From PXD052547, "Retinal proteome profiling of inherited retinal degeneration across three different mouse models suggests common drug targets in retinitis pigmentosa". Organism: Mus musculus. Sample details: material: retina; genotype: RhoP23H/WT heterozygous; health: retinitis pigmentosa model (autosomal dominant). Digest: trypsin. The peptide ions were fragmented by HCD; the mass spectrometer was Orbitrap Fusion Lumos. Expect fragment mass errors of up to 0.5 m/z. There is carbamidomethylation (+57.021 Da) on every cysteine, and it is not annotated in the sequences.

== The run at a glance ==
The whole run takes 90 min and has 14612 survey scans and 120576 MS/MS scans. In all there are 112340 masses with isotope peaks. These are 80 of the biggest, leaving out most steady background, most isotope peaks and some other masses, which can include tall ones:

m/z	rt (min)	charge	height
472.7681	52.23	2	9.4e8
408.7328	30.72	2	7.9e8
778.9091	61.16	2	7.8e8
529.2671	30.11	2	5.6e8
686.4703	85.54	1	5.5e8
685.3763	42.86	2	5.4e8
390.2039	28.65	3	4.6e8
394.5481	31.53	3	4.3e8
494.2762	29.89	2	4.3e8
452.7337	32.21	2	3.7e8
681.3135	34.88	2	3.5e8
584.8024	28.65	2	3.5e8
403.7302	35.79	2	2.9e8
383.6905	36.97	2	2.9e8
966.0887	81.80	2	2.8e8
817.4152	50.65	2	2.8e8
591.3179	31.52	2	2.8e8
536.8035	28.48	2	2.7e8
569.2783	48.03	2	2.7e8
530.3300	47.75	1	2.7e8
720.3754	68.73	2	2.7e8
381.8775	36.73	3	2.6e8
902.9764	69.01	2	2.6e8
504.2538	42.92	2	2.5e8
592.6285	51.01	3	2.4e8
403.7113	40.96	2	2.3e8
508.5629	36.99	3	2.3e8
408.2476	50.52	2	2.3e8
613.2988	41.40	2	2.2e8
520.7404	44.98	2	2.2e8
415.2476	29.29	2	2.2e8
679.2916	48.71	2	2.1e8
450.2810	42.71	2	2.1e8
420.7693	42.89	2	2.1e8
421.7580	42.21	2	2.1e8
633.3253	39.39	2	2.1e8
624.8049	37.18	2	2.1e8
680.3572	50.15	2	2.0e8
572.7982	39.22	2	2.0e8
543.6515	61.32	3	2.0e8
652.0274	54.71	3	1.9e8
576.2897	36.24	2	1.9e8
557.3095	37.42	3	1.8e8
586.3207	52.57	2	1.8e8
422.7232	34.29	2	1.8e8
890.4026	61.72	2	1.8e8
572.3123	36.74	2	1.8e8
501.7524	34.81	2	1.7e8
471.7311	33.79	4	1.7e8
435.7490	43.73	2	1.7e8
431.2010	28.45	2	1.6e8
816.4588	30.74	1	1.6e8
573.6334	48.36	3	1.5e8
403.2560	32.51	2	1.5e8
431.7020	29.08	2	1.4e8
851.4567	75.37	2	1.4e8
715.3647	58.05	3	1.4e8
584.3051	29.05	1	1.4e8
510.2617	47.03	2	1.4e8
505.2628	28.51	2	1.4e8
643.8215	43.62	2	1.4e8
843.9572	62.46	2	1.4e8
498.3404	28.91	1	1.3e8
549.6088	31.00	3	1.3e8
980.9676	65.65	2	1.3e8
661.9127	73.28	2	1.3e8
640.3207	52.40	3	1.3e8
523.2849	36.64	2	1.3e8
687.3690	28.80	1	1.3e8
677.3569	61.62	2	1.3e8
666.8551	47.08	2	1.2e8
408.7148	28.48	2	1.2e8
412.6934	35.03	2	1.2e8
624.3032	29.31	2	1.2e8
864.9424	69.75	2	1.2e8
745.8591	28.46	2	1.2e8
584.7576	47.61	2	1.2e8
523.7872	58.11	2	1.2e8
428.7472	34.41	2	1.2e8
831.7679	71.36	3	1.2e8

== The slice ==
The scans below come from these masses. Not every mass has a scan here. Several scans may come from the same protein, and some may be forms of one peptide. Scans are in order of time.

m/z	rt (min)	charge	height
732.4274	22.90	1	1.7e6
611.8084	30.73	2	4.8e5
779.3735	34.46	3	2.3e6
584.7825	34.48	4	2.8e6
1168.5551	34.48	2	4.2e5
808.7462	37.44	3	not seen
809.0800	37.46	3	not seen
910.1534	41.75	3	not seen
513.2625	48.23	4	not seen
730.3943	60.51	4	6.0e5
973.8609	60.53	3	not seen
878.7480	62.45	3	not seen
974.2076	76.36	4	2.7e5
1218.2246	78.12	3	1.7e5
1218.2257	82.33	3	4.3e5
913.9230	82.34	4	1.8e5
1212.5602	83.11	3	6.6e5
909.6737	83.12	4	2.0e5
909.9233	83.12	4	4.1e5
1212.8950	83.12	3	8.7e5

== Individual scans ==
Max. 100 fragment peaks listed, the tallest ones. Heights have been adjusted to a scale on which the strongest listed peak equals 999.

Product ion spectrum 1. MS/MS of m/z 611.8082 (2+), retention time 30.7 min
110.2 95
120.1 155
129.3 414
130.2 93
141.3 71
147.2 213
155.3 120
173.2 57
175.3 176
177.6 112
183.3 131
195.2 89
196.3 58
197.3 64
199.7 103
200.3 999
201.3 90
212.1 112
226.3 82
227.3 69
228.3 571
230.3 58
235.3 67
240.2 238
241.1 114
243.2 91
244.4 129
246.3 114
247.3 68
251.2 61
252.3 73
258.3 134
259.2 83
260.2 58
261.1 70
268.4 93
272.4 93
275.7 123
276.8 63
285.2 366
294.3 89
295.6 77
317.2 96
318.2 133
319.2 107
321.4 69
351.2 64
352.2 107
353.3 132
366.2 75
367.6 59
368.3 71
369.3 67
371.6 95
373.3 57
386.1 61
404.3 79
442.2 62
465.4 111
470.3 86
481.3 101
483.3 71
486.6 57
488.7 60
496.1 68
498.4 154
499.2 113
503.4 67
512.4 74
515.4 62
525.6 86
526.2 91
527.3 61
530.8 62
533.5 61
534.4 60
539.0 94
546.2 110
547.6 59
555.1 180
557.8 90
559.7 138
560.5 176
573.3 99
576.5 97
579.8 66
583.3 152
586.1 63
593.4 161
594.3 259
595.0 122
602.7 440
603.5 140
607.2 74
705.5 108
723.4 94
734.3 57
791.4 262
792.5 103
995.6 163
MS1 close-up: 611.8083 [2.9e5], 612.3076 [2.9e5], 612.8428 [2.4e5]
Peak labels:
147.2	y1 +K
533.5	y4 +EEK
995.6	y10
498.4	y10++
555.1	y11++ +L
228.3	b2 +NL
285.2	b3 +G
129.3	y1-H2O
258.3	y2-NH3
515.4	y4-H2O
200.3	a2
791.4	y8 or a9
602.7	precursor-H2O++
120.1	imm(F)
What it could be:
#1 NLGFGGGSEEKK, very strong, 99%
Source protein: Complexin-4 (Cplx4, Q80WM3)

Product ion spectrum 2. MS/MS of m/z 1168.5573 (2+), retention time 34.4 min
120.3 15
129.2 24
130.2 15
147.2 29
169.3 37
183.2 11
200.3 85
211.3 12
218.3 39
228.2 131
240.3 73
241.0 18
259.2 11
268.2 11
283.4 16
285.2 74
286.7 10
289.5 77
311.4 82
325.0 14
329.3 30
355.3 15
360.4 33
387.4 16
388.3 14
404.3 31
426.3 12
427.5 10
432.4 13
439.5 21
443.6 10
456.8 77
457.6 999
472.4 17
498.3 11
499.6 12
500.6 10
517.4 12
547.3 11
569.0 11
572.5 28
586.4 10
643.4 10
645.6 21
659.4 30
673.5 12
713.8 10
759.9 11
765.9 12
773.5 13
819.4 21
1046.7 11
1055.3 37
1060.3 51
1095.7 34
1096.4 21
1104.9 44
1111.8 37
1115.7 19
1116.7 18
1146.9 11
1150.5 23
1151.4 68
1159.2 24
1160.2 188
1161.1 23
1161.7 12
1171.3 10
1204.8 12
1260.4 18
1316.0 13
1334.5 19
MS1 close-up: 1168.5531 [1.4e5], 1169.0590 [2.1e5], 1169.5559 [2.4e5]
Relative to scan 1, the neutral mass is about 1113.50 Da heavier. Recurring here: scan 1's b2, b3 and y1. Shifted by that mass, divided by the ion's charge: scan 1's y10++ to 1055.3 (y22++ here), y11++ to 1111.8 (y23++ here).
Peak labels:
147.2	y1 +K
218.3	y2 +A
289.5	y3 +A
360.4	y4 +A
457.6	y5 +P
572.5	y6 +D
659.4	y7 +S
1055.3	y22++
1111.8	y23++ +L
228.2	b2 +NL
285.2	b3 +G
819.4	b9
1095.7	b23++
129.2	y1-H2O
439.5	y5-H2O
404.3	a4
200.3	a2 or y2-H2O
What it could be:
#1 NLGFGGGSEEKKEEGGTSDPAAAK, very strong, 99%
Source protein: Complexin-4 (Cplx4, Q80WM3)

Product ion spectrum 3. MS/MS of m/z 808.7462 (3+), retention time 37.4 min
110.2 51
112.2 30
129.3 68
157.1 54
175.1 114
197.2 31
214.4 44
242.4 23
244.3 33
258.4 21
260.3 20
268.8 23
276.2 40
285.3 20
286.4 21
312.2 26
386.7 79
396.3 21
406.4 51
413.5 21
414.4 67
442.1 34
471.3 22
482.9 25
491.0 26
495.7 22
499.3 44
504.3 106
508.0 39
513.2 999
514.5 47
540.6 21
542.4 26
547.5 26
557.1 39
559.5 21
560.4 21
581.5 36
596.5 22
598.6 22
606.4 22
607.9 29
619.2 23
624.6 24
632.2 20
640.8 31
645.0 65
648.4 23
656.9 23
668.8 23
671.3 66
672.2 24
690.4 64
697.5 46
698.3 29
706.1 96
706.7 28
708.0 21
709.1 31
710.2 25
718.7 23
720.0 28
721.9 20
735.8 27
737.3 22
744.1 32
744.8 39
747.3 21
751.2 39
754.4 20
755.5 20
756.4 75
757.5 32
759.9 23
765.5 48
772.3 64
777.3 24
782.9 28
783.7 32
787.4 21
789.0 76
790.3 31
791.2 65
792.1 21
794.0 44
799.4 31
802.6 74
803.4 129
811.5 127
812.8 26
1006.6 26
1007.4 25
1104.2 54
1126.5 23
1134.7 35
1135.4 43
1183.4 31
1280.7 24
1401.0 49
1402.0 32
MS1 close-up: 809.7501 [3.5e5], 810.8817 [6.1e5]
Peak labels:
175.1	y1 +R
276.2	y2 +T
811.5	y7
513.2	y9++ +GR
706.1	y13++
285.3	b2 +RQ
414.4	b3 +E
542.4	b5 +GA
772.3	b7 +ET
110.2	imm(H)
What it could be:
#1 RQEGAETLELSADGRPVTTHTR, very strong, 99%
Source protein: Vesicular glutamate transporter 1 (Slc17a7, Q3TXX4)

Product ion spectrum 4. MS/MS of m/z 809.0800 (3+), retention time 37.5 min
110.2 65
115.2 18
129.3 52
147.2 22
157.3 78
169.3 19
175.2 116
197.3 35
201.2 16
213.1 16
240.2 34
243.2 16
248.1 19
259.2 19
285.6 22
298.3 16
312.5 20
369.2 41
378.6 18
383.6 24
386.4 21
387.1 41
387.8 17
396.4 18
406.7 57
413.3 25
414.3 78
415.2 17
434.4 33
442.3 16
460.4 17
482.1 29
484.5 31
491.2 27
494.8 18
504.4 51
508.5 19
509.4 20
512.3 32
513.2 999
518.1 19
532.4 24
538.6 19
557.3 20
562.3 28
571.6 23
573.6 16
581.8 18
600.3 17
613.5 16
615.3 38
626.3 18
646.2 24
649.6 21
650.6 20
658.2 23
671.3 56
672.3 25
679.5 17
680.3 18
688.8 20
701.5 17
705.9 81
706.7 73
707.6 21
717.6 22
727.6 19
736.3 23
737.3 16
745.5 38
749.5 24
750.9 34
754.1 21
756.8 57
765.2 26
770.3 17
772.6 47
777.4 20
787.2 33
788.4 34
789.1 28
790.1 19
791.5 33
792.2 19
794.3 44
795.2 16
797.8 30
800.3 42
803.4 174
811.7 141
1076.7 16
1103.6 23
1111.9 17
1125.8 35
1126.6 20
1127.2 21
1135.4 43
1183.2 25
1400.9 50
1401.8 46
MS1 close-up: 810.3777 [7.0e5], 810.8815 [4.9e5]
Peak labels:
175.2	y1 +R
413.3	y3 +HT
615.3	y5 +TT
811.7	y7 +PV
513.2	y9++ +GR
649.6	y12++ +SAD
705.9	y13++ +L
414.3	b3 +RQE
772.6	b7
1400.9	b13
129.3	a1
386.4	a3
110.2	imm(H)
415.2	b3 isotope
1401.8	b13 isotope
What it could be:
#1 RQEGAETLELSADGRPVTTHTR via the M+1 peak, strong, 85%
Source protein: Vesicular glutamate transporter 1 (Slc17a7, Q3TXX4)

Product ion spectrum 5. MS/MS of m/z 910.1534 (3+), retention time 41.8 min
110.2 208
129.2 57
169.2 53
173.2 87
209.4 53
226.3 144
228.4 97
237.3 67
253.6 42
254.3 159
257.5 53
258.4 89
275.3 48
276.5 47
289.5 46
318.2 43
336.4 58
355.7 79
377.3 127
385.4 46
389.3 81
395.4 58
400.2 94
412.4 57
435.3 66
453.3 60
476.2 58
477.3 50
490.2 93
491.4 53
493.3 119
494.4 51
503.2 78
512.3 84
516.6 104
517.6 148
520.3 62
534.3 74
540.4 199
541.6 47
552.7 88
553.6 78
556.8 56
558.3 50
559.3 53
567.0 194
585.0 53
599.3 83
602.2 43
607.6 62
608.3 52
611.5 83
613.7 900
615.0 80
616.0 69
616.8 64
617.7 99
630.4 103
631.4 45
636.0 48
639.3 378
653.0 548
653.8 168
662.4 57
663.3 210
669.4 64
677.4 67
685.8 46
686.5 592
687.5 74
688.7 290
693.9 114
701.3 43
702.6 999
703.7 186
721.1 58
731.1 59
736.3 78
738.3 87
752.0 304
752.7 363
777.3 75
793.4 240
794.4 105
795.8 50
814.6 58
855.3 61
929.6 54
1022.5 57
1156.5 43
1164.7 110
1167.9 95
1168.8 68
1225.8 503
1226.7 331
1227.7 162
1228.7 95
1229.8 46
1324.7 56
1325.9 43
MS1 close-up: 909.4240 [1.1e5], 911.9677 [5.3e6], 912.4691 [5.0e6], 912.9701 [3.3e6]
Peak labels:
275.3	y2 +QK
389.3	y3 +N
490.2	y4 +T
686.5	y6 +PV
814.6	y7 +K
1225.8	y11
613.7	y11++
663.3	y12++ +V
1164.7	y21++
173.2	b2 +AT
400.2	b4 +VQ
793.4	b8
1167.9	b11 +VFQ
653.0	b12++ +H
702.6	b13++ +V
752.0	b14++ +V
258.4	y2-NH3
669.4	y6-NH3
254.3	b3-H2O
110.2	imm(H)
687.5	y6 isotope
794.4	b8 isotope
1168.8	b11 isotope
1226.7	y11 isotope
What it could be:
#1 ATVQGAQHVFQHVVPQEGKPVTNQK via the M+1 peak, strong, 90%
Source protein: Bleomycin hydrolase (Blmh, Q8R016)

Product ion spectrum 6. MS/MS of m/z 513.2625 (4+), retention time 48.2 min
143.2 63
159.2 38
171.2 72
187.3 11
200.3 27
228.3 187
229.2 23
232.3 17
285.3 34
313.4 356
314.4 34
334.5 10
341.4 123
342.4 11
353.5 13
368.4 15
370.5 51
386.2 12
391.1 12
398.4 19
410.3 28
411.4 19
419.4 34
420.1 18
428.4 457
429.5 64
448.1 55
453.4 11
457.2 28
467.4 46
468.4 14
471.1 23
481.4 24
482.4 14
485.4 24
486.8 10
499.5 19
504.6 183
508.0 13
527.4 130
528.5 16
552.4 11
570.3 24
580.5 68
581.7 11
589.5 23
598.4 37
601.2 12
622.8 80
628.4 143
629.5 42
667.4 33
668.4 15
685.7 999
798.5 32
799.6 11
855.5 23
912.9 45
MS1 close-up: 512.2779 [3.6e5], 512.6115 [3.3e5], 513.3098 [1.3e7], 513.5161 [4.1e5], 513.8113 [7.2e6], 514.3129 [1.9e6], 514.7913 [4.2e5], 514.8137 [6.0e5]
Peak labels:
589.5	y15++
313.4	b4
667.4	y8-NH3
668.4	y8-NH3 isotope
What it could be:
#1 SGPAGSSGGRGGAGGPGPGIGGPAGR via the M+2 peak, strong, 85%
Source protein: CCR4-NOT transcription complex subunit 11 (Cnot11, Q9CWN7)

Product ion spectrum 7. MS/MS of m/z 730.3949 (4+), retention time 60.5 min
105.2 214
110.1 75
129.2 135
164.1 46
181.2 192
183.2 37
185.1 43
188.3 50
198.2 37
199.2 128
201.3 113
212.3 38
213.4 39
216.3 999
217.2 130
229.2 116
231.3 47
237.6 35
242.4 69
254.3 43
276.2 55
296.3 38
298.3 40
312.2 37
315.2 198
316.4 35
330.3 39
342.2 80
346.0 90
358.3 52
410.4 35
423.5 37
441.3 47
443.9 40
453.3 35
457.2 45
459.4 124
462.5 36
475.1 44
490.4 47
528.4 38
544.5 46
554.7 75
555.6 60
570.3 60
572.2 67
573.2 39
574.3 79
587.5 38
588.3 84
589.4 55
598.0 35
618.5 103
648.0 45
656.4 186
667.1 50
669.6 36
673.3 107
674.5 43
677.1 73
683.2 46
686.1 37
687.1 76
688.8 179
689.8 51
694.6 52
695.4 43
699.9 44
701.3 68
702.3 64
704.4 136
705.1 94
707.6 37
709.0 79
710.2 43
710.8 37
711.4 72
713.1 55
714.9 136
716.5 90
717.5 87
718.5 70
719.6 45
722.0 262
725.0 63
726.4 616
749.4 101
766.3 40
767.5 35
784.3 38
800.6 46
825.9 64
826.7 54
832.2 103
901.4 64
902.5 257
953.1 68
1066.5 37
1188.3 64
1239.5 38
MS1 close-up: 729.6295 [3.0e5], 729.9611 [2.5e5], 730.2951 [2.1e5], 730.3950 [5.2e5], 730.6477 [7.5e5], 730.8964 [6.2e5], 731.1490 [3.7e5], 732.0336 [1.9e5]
Peak labels:
276.2	y2 +EK
618.5	y5 +RGE
832.2	y15++
673.3	y18+++ +ILK
749.4	y20+++ +DL
216.3	b2 +SQ
315.2	b3 +V
902.5	b8
129.2	y1-H2O
716.5	y6-NH3
198.2	b2-H2O
199.2	b2-NH3
188.3	a2
110.1	imm(H)
What it could be:
#1 SQVETEDLILKPGVVHVIDIDRGEEK, very strong, 99%
Source protein: Aquaporin-4 (Aqp4, P55088)

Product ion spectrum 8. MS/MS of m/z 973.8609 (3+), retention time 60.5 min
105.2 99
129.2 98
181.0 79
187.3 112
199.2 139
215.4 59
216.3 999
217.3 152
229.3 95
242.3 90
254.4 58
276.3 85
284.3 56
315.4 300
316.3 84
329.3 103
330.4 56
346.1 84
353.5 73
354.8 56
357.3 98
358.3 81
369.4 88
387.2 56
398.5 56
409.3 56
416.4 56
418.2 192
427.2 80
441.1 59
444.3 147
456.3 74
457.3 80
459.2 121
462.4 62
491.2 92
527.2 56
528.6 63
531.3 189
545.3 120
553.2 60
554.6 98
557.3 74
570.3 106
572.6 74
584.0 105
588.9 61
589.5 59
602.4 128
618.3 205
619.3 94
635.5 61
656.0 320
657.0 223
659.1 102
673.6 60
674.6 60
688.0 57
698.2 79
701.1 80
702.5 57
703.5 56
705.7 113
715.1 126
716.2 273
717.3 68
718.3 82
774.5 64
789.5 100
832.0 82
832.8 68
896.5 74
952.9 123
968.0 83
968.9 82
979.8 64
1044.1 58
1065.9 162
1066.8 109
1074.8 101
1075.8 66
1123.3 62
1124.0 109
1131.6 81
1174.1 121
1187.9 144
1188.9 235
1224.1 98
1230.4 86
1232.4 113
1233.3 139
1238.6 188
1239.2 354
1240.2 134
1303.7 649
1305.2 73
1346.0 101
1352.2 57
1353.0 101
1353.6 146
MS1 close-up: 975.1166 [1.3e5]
Peak labels:
276.3	y2 +EK
462.4	y4 +GE
618.3	y5 +R
1074.8	y9
656.0	y11++ +HV
832.0	y15++
952.9	y17++ +LK
1065.9	y19++ +LI
1123.3	y20++ +D
1187.9	y21++ +E
1352.2	y24++ +VET
216.3	b2 +SQ
315.4	b3 +V
444.3	b4 +E
545.3	b5 +T
674.6	b6 +E
789.5	b7 +D
1353.6	b12
979.8	b18++
129.2	y1-H2O
387.2	y3-H2O
199.2	b2-NH3
427.2	b4-NH3
705.7	y12++ or b13++
968.0	precursor-H2O+++
619.3	y5 isotope
1075.8	y9 isotope
What it could be:
#1 SQVETEDLILKPGVVHVIDIDRGEEK via the M+1 peak, strong, 85%
Source protein: Aquaporin-4 (Aqp4, P55088)

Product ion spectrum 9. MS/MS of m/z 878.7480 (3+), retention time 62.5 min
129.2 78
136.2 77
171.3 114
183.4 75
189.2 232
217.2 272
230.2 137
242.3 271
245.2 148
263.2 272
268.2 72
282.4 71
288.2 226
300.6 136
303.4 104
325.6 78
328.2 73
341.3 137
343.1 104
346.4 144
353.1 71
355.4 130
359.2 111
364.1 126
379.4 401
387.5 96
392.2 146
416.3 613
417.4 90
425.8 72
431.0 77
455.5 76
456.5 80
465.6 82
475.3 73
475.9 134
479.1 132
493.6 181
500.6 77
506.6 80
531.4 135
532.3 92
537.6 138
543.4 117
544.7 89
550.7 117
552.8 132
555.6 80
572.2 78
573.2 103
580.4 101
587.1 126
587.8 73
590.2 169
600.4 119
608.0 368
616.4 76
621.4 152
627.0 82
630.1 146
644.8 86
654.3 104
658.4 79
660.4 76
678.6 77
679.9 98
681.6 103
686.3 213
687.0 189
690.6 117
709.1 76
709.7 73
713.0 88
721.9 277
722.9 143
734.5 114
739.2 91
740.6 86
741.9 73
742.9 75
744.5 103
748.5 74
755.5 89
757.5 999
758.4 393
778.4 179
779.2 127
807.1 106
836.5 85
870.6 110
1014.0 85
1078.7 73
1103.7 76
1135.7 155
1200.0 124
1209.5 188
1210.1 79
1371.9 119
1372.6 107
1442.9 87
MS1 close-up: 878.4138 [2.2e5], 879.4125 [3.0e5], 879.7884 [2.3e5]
Peak labels:
303.4	y2 +RK
416.3	y3 +L
531.4	y4 +D
757.5	y6 +PE
379.4	y6++
870.6	y7 +L
493.6	y8++ +D
686.3	y12++
1442.9	y13 +A
721.9	y13++
778.4	y14++ +L
1014.0	y18++
1135.7	y20++ +DE
1209.5	y21++ +M(ox)
217.2	b2 +SE
364.1	b3 +M(ox)
479.1	b4 +D
608.0	b5 +E
129.2	y1-H2O
590.2	b5-H2O
189.2	a2
417.4	y3 isotope
758.4	y6 isotope
What it could be:
#1 SEM(ox)DETQIQLAGDDVDLPEDLRK via the M+1 peak, weak, 45%
#2 SEM(ox)DETQIQ(deam)LAGDDVDLPEDLRK, very weak, 25%
#3 SEM(ox)DETQ(deam)IQLAGDDVDLPEDLRK, very weak, 15%
Source protein: Complexin-4 (Cplx4, Q80WM3)

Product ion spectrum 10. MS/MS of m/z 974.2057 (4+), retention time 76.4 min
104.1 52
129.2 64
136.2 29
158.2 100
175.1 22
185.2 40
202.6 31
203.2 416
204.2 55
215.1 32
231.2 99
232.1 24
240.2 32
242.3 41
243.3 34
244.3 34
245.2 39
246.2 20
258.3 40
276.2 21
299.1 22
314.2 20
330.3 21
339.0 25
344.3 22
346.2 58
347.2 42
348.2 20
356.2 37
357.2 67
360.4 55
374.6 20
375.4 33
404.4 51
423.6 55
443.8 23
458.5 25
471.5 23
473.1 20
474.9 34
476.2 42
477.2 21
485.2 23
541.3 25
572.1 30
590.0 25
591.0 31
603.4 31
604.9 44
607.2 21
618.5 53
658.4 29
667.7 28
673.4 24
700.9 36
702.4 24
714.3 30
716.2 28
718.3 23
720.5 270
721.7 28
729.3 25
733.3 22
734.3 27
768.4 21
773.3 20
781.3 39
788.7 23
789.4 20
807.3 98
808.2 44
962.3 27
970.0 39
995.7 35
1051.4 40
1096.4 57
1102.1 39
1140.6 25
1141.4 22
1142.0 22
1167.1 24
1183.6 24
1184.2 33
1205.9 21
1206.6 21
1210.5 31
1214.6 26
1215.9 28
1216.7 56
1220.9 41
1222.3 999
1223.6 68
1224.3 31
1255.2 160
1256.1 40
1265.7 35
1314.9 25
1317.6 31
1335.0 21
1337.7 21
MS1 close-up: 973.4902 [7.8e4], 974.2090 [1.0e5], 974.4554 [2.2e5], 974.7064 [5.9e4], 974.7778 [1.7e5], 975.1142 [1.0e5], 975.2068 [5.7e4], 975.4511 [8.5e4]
Peak labels:
276.2	y2 +EK
404.4	y3 +K
618.5	y5 +TI
231.2	b2 +MV
346.2	b3 +D
718.3	b6 +EDQ
1223.6	b21++
129.2	y1-H2O
258.3	y2-H2O
203.2	a2
What it could be:
#1 MVDEDQDEEEEKDSILGQLQNLQNMDLDTIKEK via the M+1 peak, weak, 60%
#2 MVDEDQDEEEEKDSILGQLQ(deam)NLQNMDLDTIKEK, very weak, 10%
#3 MVDEDQDEEEEKDSILGQ(deam)LQNLQNMDLDTIKEK, very weak, 10%
Source protein: Complexin-4 (Cplx4, Q80WM3)

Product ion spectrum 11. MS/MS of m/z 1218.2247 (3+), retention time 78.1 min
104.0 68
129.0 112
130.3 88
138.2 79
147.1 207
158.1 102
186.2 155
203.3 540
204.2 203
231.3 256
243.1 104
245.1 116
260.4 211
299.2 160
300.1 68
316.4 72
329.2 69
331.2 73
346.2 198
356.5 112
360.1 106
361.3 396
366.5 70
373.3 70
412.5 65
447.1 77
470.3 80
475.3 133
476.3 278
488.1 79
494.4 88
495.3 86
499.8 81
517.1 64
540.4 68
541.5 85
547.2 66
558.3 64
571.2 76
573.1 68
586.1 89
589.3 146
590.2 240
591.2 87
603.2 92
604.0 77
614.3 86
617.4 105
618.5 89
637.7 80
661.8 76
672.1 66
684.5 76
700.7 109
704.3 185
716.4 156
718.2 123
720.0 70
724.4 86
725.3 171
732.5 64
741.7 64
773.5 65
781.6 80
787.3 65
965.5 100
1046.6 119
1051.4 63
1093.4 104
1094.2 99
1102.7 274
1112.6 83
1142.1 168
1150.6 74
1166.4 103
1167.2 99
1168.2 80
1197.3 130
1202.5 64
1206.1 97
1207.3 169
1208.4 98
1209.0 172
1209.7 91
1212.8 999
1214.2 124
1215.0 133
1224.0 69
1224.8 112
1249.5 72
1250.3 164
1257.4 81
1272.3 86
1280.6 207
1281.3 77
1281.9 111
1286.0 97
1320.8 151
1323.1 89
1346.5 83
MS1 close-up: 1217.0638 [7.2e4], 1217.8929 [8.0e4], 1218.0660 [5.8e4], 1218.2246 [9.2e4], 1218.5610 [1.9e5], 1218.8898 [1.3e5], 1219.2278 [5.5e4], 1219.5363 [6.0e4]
Peak labels:
147.1	y1 +K
260.4	y2 +I
361.3	y3 +T
476.3	y4 +D
589.3	y5 +L
704.3	y6 +D
965.5	y8 +NM(ox)
1093.4	y9 +Q
1320.8	y11 +NL
781.6	y13++ +LQ
1281.9	y22++
1346.5	y23++ +E
231.3	b2 +MV
346.2	b3 +D
475.3	b4 +E
590.2	b5 +D
718.2	b6 +Q
1046.6	b18++
1224.0	b21++ +LQN
1280.6	b22++ +L
1202.5	b10-H2O
1094.2	b19-H2O++
203.3	a2
591.2	b5 isotope
What it could be:
#1 MVDEDQDEEEEKDSILGQ(deam)LQNLQNM(ox)DLDTIK, very weak, 35%
#2 MVDEDQDEEEEKDSILGQLQNLQNM(ox)DLDTIK via the M+1 peak, very weak, 25%
#3 MVDEDQDEEEEKDSILGQLQ(deam)NLQNM(ox)DLDTIK, very weak, 20%
Source protein: Complexin-4 (Cplx4, Q80WM3), if the peptide is right

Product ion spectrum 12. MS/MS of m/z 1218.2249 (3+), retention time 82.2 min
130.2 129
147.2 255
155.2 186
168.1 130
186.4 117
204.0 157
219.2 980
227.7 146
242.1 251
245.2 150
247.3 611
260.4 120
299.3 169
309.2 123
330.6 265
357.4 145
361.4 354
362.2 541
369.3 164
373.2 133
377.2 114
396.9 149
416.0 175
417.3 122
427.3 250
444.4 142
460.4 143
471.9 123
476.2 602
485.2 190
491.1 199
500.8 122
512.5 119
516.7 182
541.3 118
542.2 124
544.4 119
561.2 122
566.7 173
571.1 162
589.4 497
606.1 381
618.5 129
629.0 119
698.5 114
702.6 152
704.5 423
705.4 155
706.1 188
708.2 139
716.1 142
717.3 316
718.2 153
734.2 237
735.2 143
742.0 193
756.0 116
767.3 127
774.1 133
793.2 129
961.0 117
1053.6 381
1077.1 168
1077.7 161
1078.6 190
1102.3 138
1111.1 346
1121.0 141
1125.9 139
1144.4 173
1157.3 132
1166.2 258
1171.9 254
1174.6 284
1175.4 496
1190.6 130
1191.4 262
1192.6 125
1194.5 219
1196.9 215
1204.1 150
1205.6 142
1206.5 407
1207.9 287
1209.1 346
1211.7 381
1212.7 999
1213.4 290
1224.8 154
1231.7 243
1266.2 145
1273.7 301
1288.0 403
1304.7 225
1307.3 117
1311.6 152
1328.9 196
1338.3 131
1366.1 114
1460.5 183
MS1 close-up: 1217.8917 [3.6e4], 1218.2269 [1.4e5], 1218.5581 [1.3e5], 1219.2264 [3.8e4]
Peak labels:
147.2	y1 +K
260.4	y2 +I
361.4	y3 +T
476.2	y4 +D
589.4	y5 +L
704.5	y6 +D
1077.7	y9 +QNM
1190.6	y10 +L
1304.7	y11 +N
774.1	y13++ +LQ(deam)
1209.1	y21++
1273.7	y22++ +E
1338.3	y23++ +E
1460.5	y25++ +DE
247.3	b2 +M(ox)V
362.2	b3 +D
491.1	b4 +E
606.1	b5 +D
734.2	b6 +Q
1175.4	b20++
219.2	a2
717.3	b6-NH3 or y12++
705.4	y6 isotope
735.2	b6 isotope
What it could be:
#1 M(ox)VDEDQDEEEEKDSILGQLQ(deam)NLQNMDLDTIK, very weak, 25%
#2 M(ox)VDEDQDEEEEKDSILGQ(deam)LQNLQNMDLDTIK, very weak, 20%
#3 M(ox)VDEDQDEEEEKDSILGQLQNLQ(deam)NMDLDTIK, very weak, 10%
#4 M(ox)VDEDQDEEEEKDSILGQLQNLQN(deam)MDLDTIK, very weak, 10%
These differ only in where the modification sits.
Source protein: Complexin-4 (Cplx4, Q80WM3), if the peptide is right

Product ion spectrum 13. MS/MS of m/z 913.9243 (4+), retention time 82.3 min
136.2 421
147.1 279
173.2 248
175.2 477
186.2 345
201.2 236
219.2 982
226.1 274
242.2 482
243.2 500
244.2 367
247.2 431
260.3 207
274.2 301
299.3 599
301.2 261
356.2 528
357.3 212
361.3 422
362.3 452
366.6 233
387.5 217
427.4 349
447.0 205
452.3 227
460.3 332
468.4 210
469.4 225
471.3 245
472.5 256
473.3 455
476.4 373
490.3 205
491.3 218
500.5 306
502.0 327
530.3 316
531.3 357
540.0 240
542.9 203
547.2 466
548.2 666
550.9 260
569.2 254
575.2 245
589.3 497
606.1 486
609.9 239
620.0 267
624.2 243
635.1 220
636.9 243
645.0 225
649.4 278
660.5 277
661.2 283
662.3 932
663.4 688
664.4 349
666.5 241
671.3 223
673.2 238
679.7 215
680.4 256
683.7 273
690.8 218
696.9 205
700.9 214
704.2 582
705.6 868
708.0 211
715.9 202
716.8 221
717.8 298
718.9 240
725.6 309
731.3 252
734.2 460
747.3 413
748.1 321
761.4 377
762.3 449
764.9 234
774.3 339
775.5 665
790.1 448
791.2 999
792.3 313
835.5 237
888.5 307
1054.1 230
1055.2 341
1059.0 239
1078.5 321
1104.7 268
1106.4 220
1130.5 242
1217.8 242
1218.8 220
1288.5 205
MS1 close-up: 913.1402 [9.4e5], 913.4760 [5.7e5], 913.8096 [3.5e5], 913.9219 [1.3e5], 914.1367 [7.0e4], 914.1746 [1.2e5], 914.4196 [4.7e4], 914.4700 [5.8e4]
Peak labels:
147.1	y1 +K
260.3	y2 +I
361.3	y3 +T
476.4	y4 +D
589.3	y5 +L
704.2	y6 +D
835.5	y7 +M
716.8	y12++
247.2	b2 +M(ox)V
362.3	b3 +D
491.3	b4 +E
606.1	b5 +D
734.2	b6 +Q
747.3	b12++
1054.1	b18++
1288.5	b22++
242.2	y2-H2O
What it could be:
#1 M(ox)VDEDQDEEEEKDSILGQLQNLQNMDLDTIK via the M+1 peak, moderate, 75%
#2 M(ox)VDEDQDEEEEKDSILGQLQNLQN(deam)MDLDTIK, very weak, 15%
The 1 Da shift has two readings: isotope or deamidation.
Source protein: Complexin-4 (Cplx4, Q80WM3)

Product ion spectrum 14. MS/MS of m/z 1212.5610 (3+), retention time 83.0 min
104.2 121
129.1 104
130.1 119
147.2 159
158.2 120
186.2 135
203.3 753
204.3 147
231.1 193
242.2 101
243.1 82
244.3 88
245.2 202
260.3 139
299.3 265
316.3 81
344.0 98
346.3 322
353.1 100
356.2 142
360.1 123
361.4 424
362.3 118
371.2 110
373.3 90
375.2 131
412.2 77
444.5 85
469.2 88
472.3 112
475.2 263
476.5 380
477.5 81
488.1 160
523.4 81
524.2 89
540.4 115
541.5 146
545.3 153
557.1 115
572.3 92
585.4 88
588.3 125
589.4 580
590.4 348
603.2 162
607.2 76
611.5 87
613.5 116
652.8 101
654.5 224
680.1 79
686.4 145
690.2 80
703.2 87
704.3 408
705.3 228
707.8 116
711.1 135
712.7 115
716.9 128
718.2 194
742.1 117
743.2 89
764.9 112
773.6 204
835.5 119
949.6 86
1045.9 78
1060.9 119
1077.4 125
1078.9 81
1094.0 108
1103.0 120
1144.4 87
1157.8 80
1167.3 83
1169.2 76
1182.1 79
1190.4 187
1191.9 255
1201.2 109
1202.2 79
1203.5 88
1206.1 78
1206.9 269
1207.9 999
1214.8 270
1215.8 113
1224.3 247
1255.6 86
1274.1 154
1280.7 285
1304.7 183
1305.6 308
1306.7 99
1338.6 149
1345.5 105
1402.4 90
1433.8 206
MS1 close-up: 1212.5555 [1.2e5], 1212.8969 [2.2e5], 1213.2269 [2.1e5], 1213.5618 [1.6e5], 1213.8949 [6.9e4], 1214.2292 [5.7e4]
Peak labels:
147.2	y1 +K
260.3	y2 +I
361.4	y3 +T
476.5	y4 +D
589.4	y5 +L
704.3	y6 +D
835.5	y7 +M
949.6	y8 +N
1077.4	y9 +Q
1304.7	y11 +NL
716.9	y12++ +Q
773.6	y13++ +L
1144.4	y20++
1402.4	y24++
1169.2	y30+++
231.1	b2 +MV
346.3	b3 +D
475.2	b4 +E
718.2	b6 +DQ
1045.9	b18++
129.1	y1-H2O
130.1	y1-NH3
242.2	y2-H2O
686.4	y6-H2O
203.3	a2
572.3	y5-NH3 or b5-H2O
1206.9	precursor-H2O+++
104.2	imm(M)
362.3	y3 isotope
477.5	y4 isotope
705.3	y6 isotope
What it could be:
#1 MVDEDQDEEEEKDSILGQLQNLQNMDLDTIK, very strong, 99%
Source protein: Complexin-4 (Cplx4, Q80WM3)

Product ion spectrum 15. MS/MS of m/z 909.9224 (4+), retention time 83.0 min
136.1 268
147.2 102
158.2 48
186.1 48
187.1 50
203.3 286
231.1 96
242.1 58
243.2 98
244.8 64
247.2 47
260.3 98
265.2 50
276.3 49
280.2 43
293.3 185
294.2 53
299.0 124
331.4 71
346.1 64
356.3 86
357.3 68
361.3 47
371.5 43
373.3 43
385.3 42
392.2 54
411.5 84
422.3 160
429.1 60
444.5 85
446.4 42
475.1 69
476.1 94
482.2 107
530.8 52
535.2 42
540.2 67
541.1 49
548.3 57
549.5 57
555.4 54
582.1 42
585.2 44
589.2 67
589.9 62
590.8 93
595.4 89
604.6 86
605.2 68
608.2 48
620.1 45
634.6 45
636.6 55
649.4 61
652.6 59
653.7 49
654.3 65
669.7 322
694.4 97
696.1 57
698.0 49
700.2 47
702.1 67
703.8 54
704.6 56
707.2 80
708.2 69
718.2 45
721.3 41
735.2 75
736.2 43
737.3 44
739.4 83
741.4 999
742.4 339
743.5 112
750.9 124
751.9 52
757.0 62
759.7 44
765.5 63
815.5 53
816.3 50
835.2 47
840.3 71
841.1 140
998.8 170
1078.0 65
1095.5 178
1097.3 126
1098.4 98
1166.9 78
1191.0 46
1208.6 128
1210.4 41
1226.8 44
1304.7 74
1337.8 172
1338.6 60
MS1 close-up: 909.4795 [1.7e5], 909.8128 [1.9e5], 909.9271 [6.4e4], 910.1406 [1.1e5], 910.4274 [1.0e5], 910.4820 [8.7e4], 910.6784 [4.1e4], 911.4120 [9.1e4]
Peak labels:
147.2	y1 +K
260.3	y2 +I
361.3	y3 +T
476.1	y4 +D
1304.7	y11
1208.6	y21++
1337.8	y23++ +EE
231.1	b2 +MV
346.1	b3 +D
718.2	b6 +EDQ
739.4	b12++
243.2	y2-NH3
700.2	b6-H2O
What it could be:
#1 MVDEDQDEEEEKDSILGQLQNLQNMDLDTIK via the M+1 peak, strong, 90%
Source protein: Complexin-4 (Cplx4, Q80WM3)

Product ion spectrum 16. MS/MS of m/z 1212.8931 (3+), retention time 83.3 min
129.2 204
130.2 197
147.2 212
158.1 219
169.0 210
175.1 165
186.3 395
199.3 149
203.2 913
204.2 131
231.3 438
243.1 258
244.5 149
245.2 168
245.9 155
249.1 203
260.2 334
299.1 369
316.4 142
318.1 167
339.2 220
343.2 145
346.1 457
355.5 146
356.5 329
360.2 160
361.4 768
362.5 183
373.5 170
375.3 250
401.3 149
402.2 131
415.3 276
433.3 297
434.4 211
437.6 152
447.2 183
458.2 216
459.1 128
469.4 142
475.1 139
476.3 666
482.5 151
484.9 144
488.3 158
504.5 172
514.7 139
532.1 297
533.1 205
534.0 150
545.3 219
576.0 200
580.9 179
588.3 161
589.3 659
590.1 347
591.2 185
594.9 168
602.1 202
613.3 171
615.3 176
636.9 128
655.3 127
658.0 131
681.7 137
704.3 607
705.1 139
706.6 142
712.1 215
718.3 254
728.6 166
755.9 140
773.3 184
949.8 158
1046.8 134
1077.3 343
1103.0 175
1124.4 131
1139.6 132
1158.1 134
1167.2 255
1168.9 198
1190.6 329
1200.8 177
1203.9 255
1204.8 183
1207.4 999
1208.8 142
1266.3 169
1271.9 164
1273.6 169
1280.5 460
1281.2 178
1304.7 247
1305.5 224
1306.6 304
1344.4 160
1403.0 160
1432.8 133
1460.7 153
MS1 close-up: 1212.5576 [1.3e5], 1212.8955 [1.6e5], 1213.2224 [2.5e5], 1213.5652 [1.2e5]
Peak labels:
147.2	y1 +K
260.2	y2 +I
361.4	y3 +T
476.3	y4 +D
589.3	y5 +L
704.3	y6 +D
1077.3	y9 +QNM
1190.6	y10 +L
1304.7	y11 +N
1432.8	y12 +Q
1273.6	y22++
1403.0	y24++ +EE
231.3	b2 +MV
346.1	b3 +D
475.1	b4 +E
718.3	b6 +DQ
1046.8	b18++
1103.0	b19++ +L
1167.2	b20++ +Q
1280.5	b22++ +NL
243.1	y2-NH3
343.2	y3-H2O
458.2	y4-H2O
203.2	a2
318.1	a3
362.5	y3 isotope
705.1	y6 isotope
1305.5	y11 isotope
What it could be:
#1 MVDEDQDEEEEKDSILGQ(deam)LQNLQNMDLDTIK, weak, 45%
#2 MVDEDQDEEEEKDSILGQLQNLQNMDLDTIK via the M+1 peak, very weak, 35%
The 1 Da shift has two readings: isotope or deamidation.
Source protein: Complexin-4 (Cplx4, Q80WM3)

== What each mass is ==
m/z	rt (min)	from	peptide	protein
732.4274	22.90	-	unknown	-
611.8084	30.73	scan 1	NLGFGGGSEEKK	Cplx4
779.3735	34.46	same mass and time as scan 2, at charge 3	NLGFGGGSEEKKEEGGTSDPAAAK	Cplx4
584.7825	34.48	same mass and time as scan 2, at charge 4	NLGFGGGSEEKKEEGGTSDPAAAK	Cplx4
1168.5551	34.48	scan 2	NLGFGGGSEEKKEEGGTSDPAAAK	Cplx4
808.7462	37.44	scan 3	RQEGAETLELSADGRPVTTHTR	Slc17a7
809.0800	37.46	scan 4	RQEGAETLELSADGRPVTTHTR via the M+1 peak	Slc17a7
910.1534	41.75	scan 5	ATVQGAQHVFQHVVPQEGKPVTNQK via the M+1 peak	Blmh
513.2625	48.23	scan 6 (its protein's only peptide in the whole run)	SGPAGSSGGRGGAGGPGPGIGGPAGR via the M+2 peak	Cnot11 (rests on one peptide)
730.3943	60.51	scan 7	SQVETEDLILKPGVVHVIDIDRGEEK	Aqp4
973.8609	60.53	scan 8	SQVETEDLILKPGVVHVIDIDRGEEK via the M+1 peak	Aqp4
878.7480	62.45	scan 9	SEM(ox)DETQIQLAGDDVDLPEDLRK via the M+1 peak (modification uncertain)	Cplx4
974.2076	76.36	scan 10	MVDEDQDEEEEKDSILGQLQNLQNMDLDTIKEK via the M+1 peak (modification uncertain)	Cplx4
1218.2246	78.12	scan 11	MVDEDQDEEEEKDSILGQ(deam)LQNLQNM(ox)DLDTIK (only a guess)	Cplx4, if the peptide is right
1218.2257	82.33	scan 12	M(ox)VDEDQDEEEEKDSILGQLQ(deam)NLQNMDLDTIK (only a guess)	Cplx4, if the peptide is right
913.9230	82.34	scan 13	M(ox)VDEDQDEEEEKDSILGQLQNLQNMDLDTIK via the M+1 peak (uncertain)	Cplx4
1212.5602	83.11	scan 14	MVDEDQDEEEEKDSILGQLQNLQNMDLDTIK	Cplx4
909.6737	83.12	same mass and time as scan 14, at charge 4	MVDEDQDEEEEKDSILGQLQNLQNMDLDTIK	Cplx4
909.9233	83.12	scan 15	MVDEDQDEEEEKDSILGQLQNLQNMDLDTIK via the M+1 peak	Cplx4
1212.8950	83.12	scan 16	MVDEDQDEEEEKDSILGQ(deam)LQNLQNMDLDTIK (uncertain)	Cplx4

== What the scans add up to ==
- Scans 1, 2, 9, 10, 13, 14, 15 and 16: 5 peptides of Complexin-4 (Cplx4, Q80WM3). These scans cover residues 15-38 and 86-141 of its 160 residues. Scans 11 and 12 may belong here too.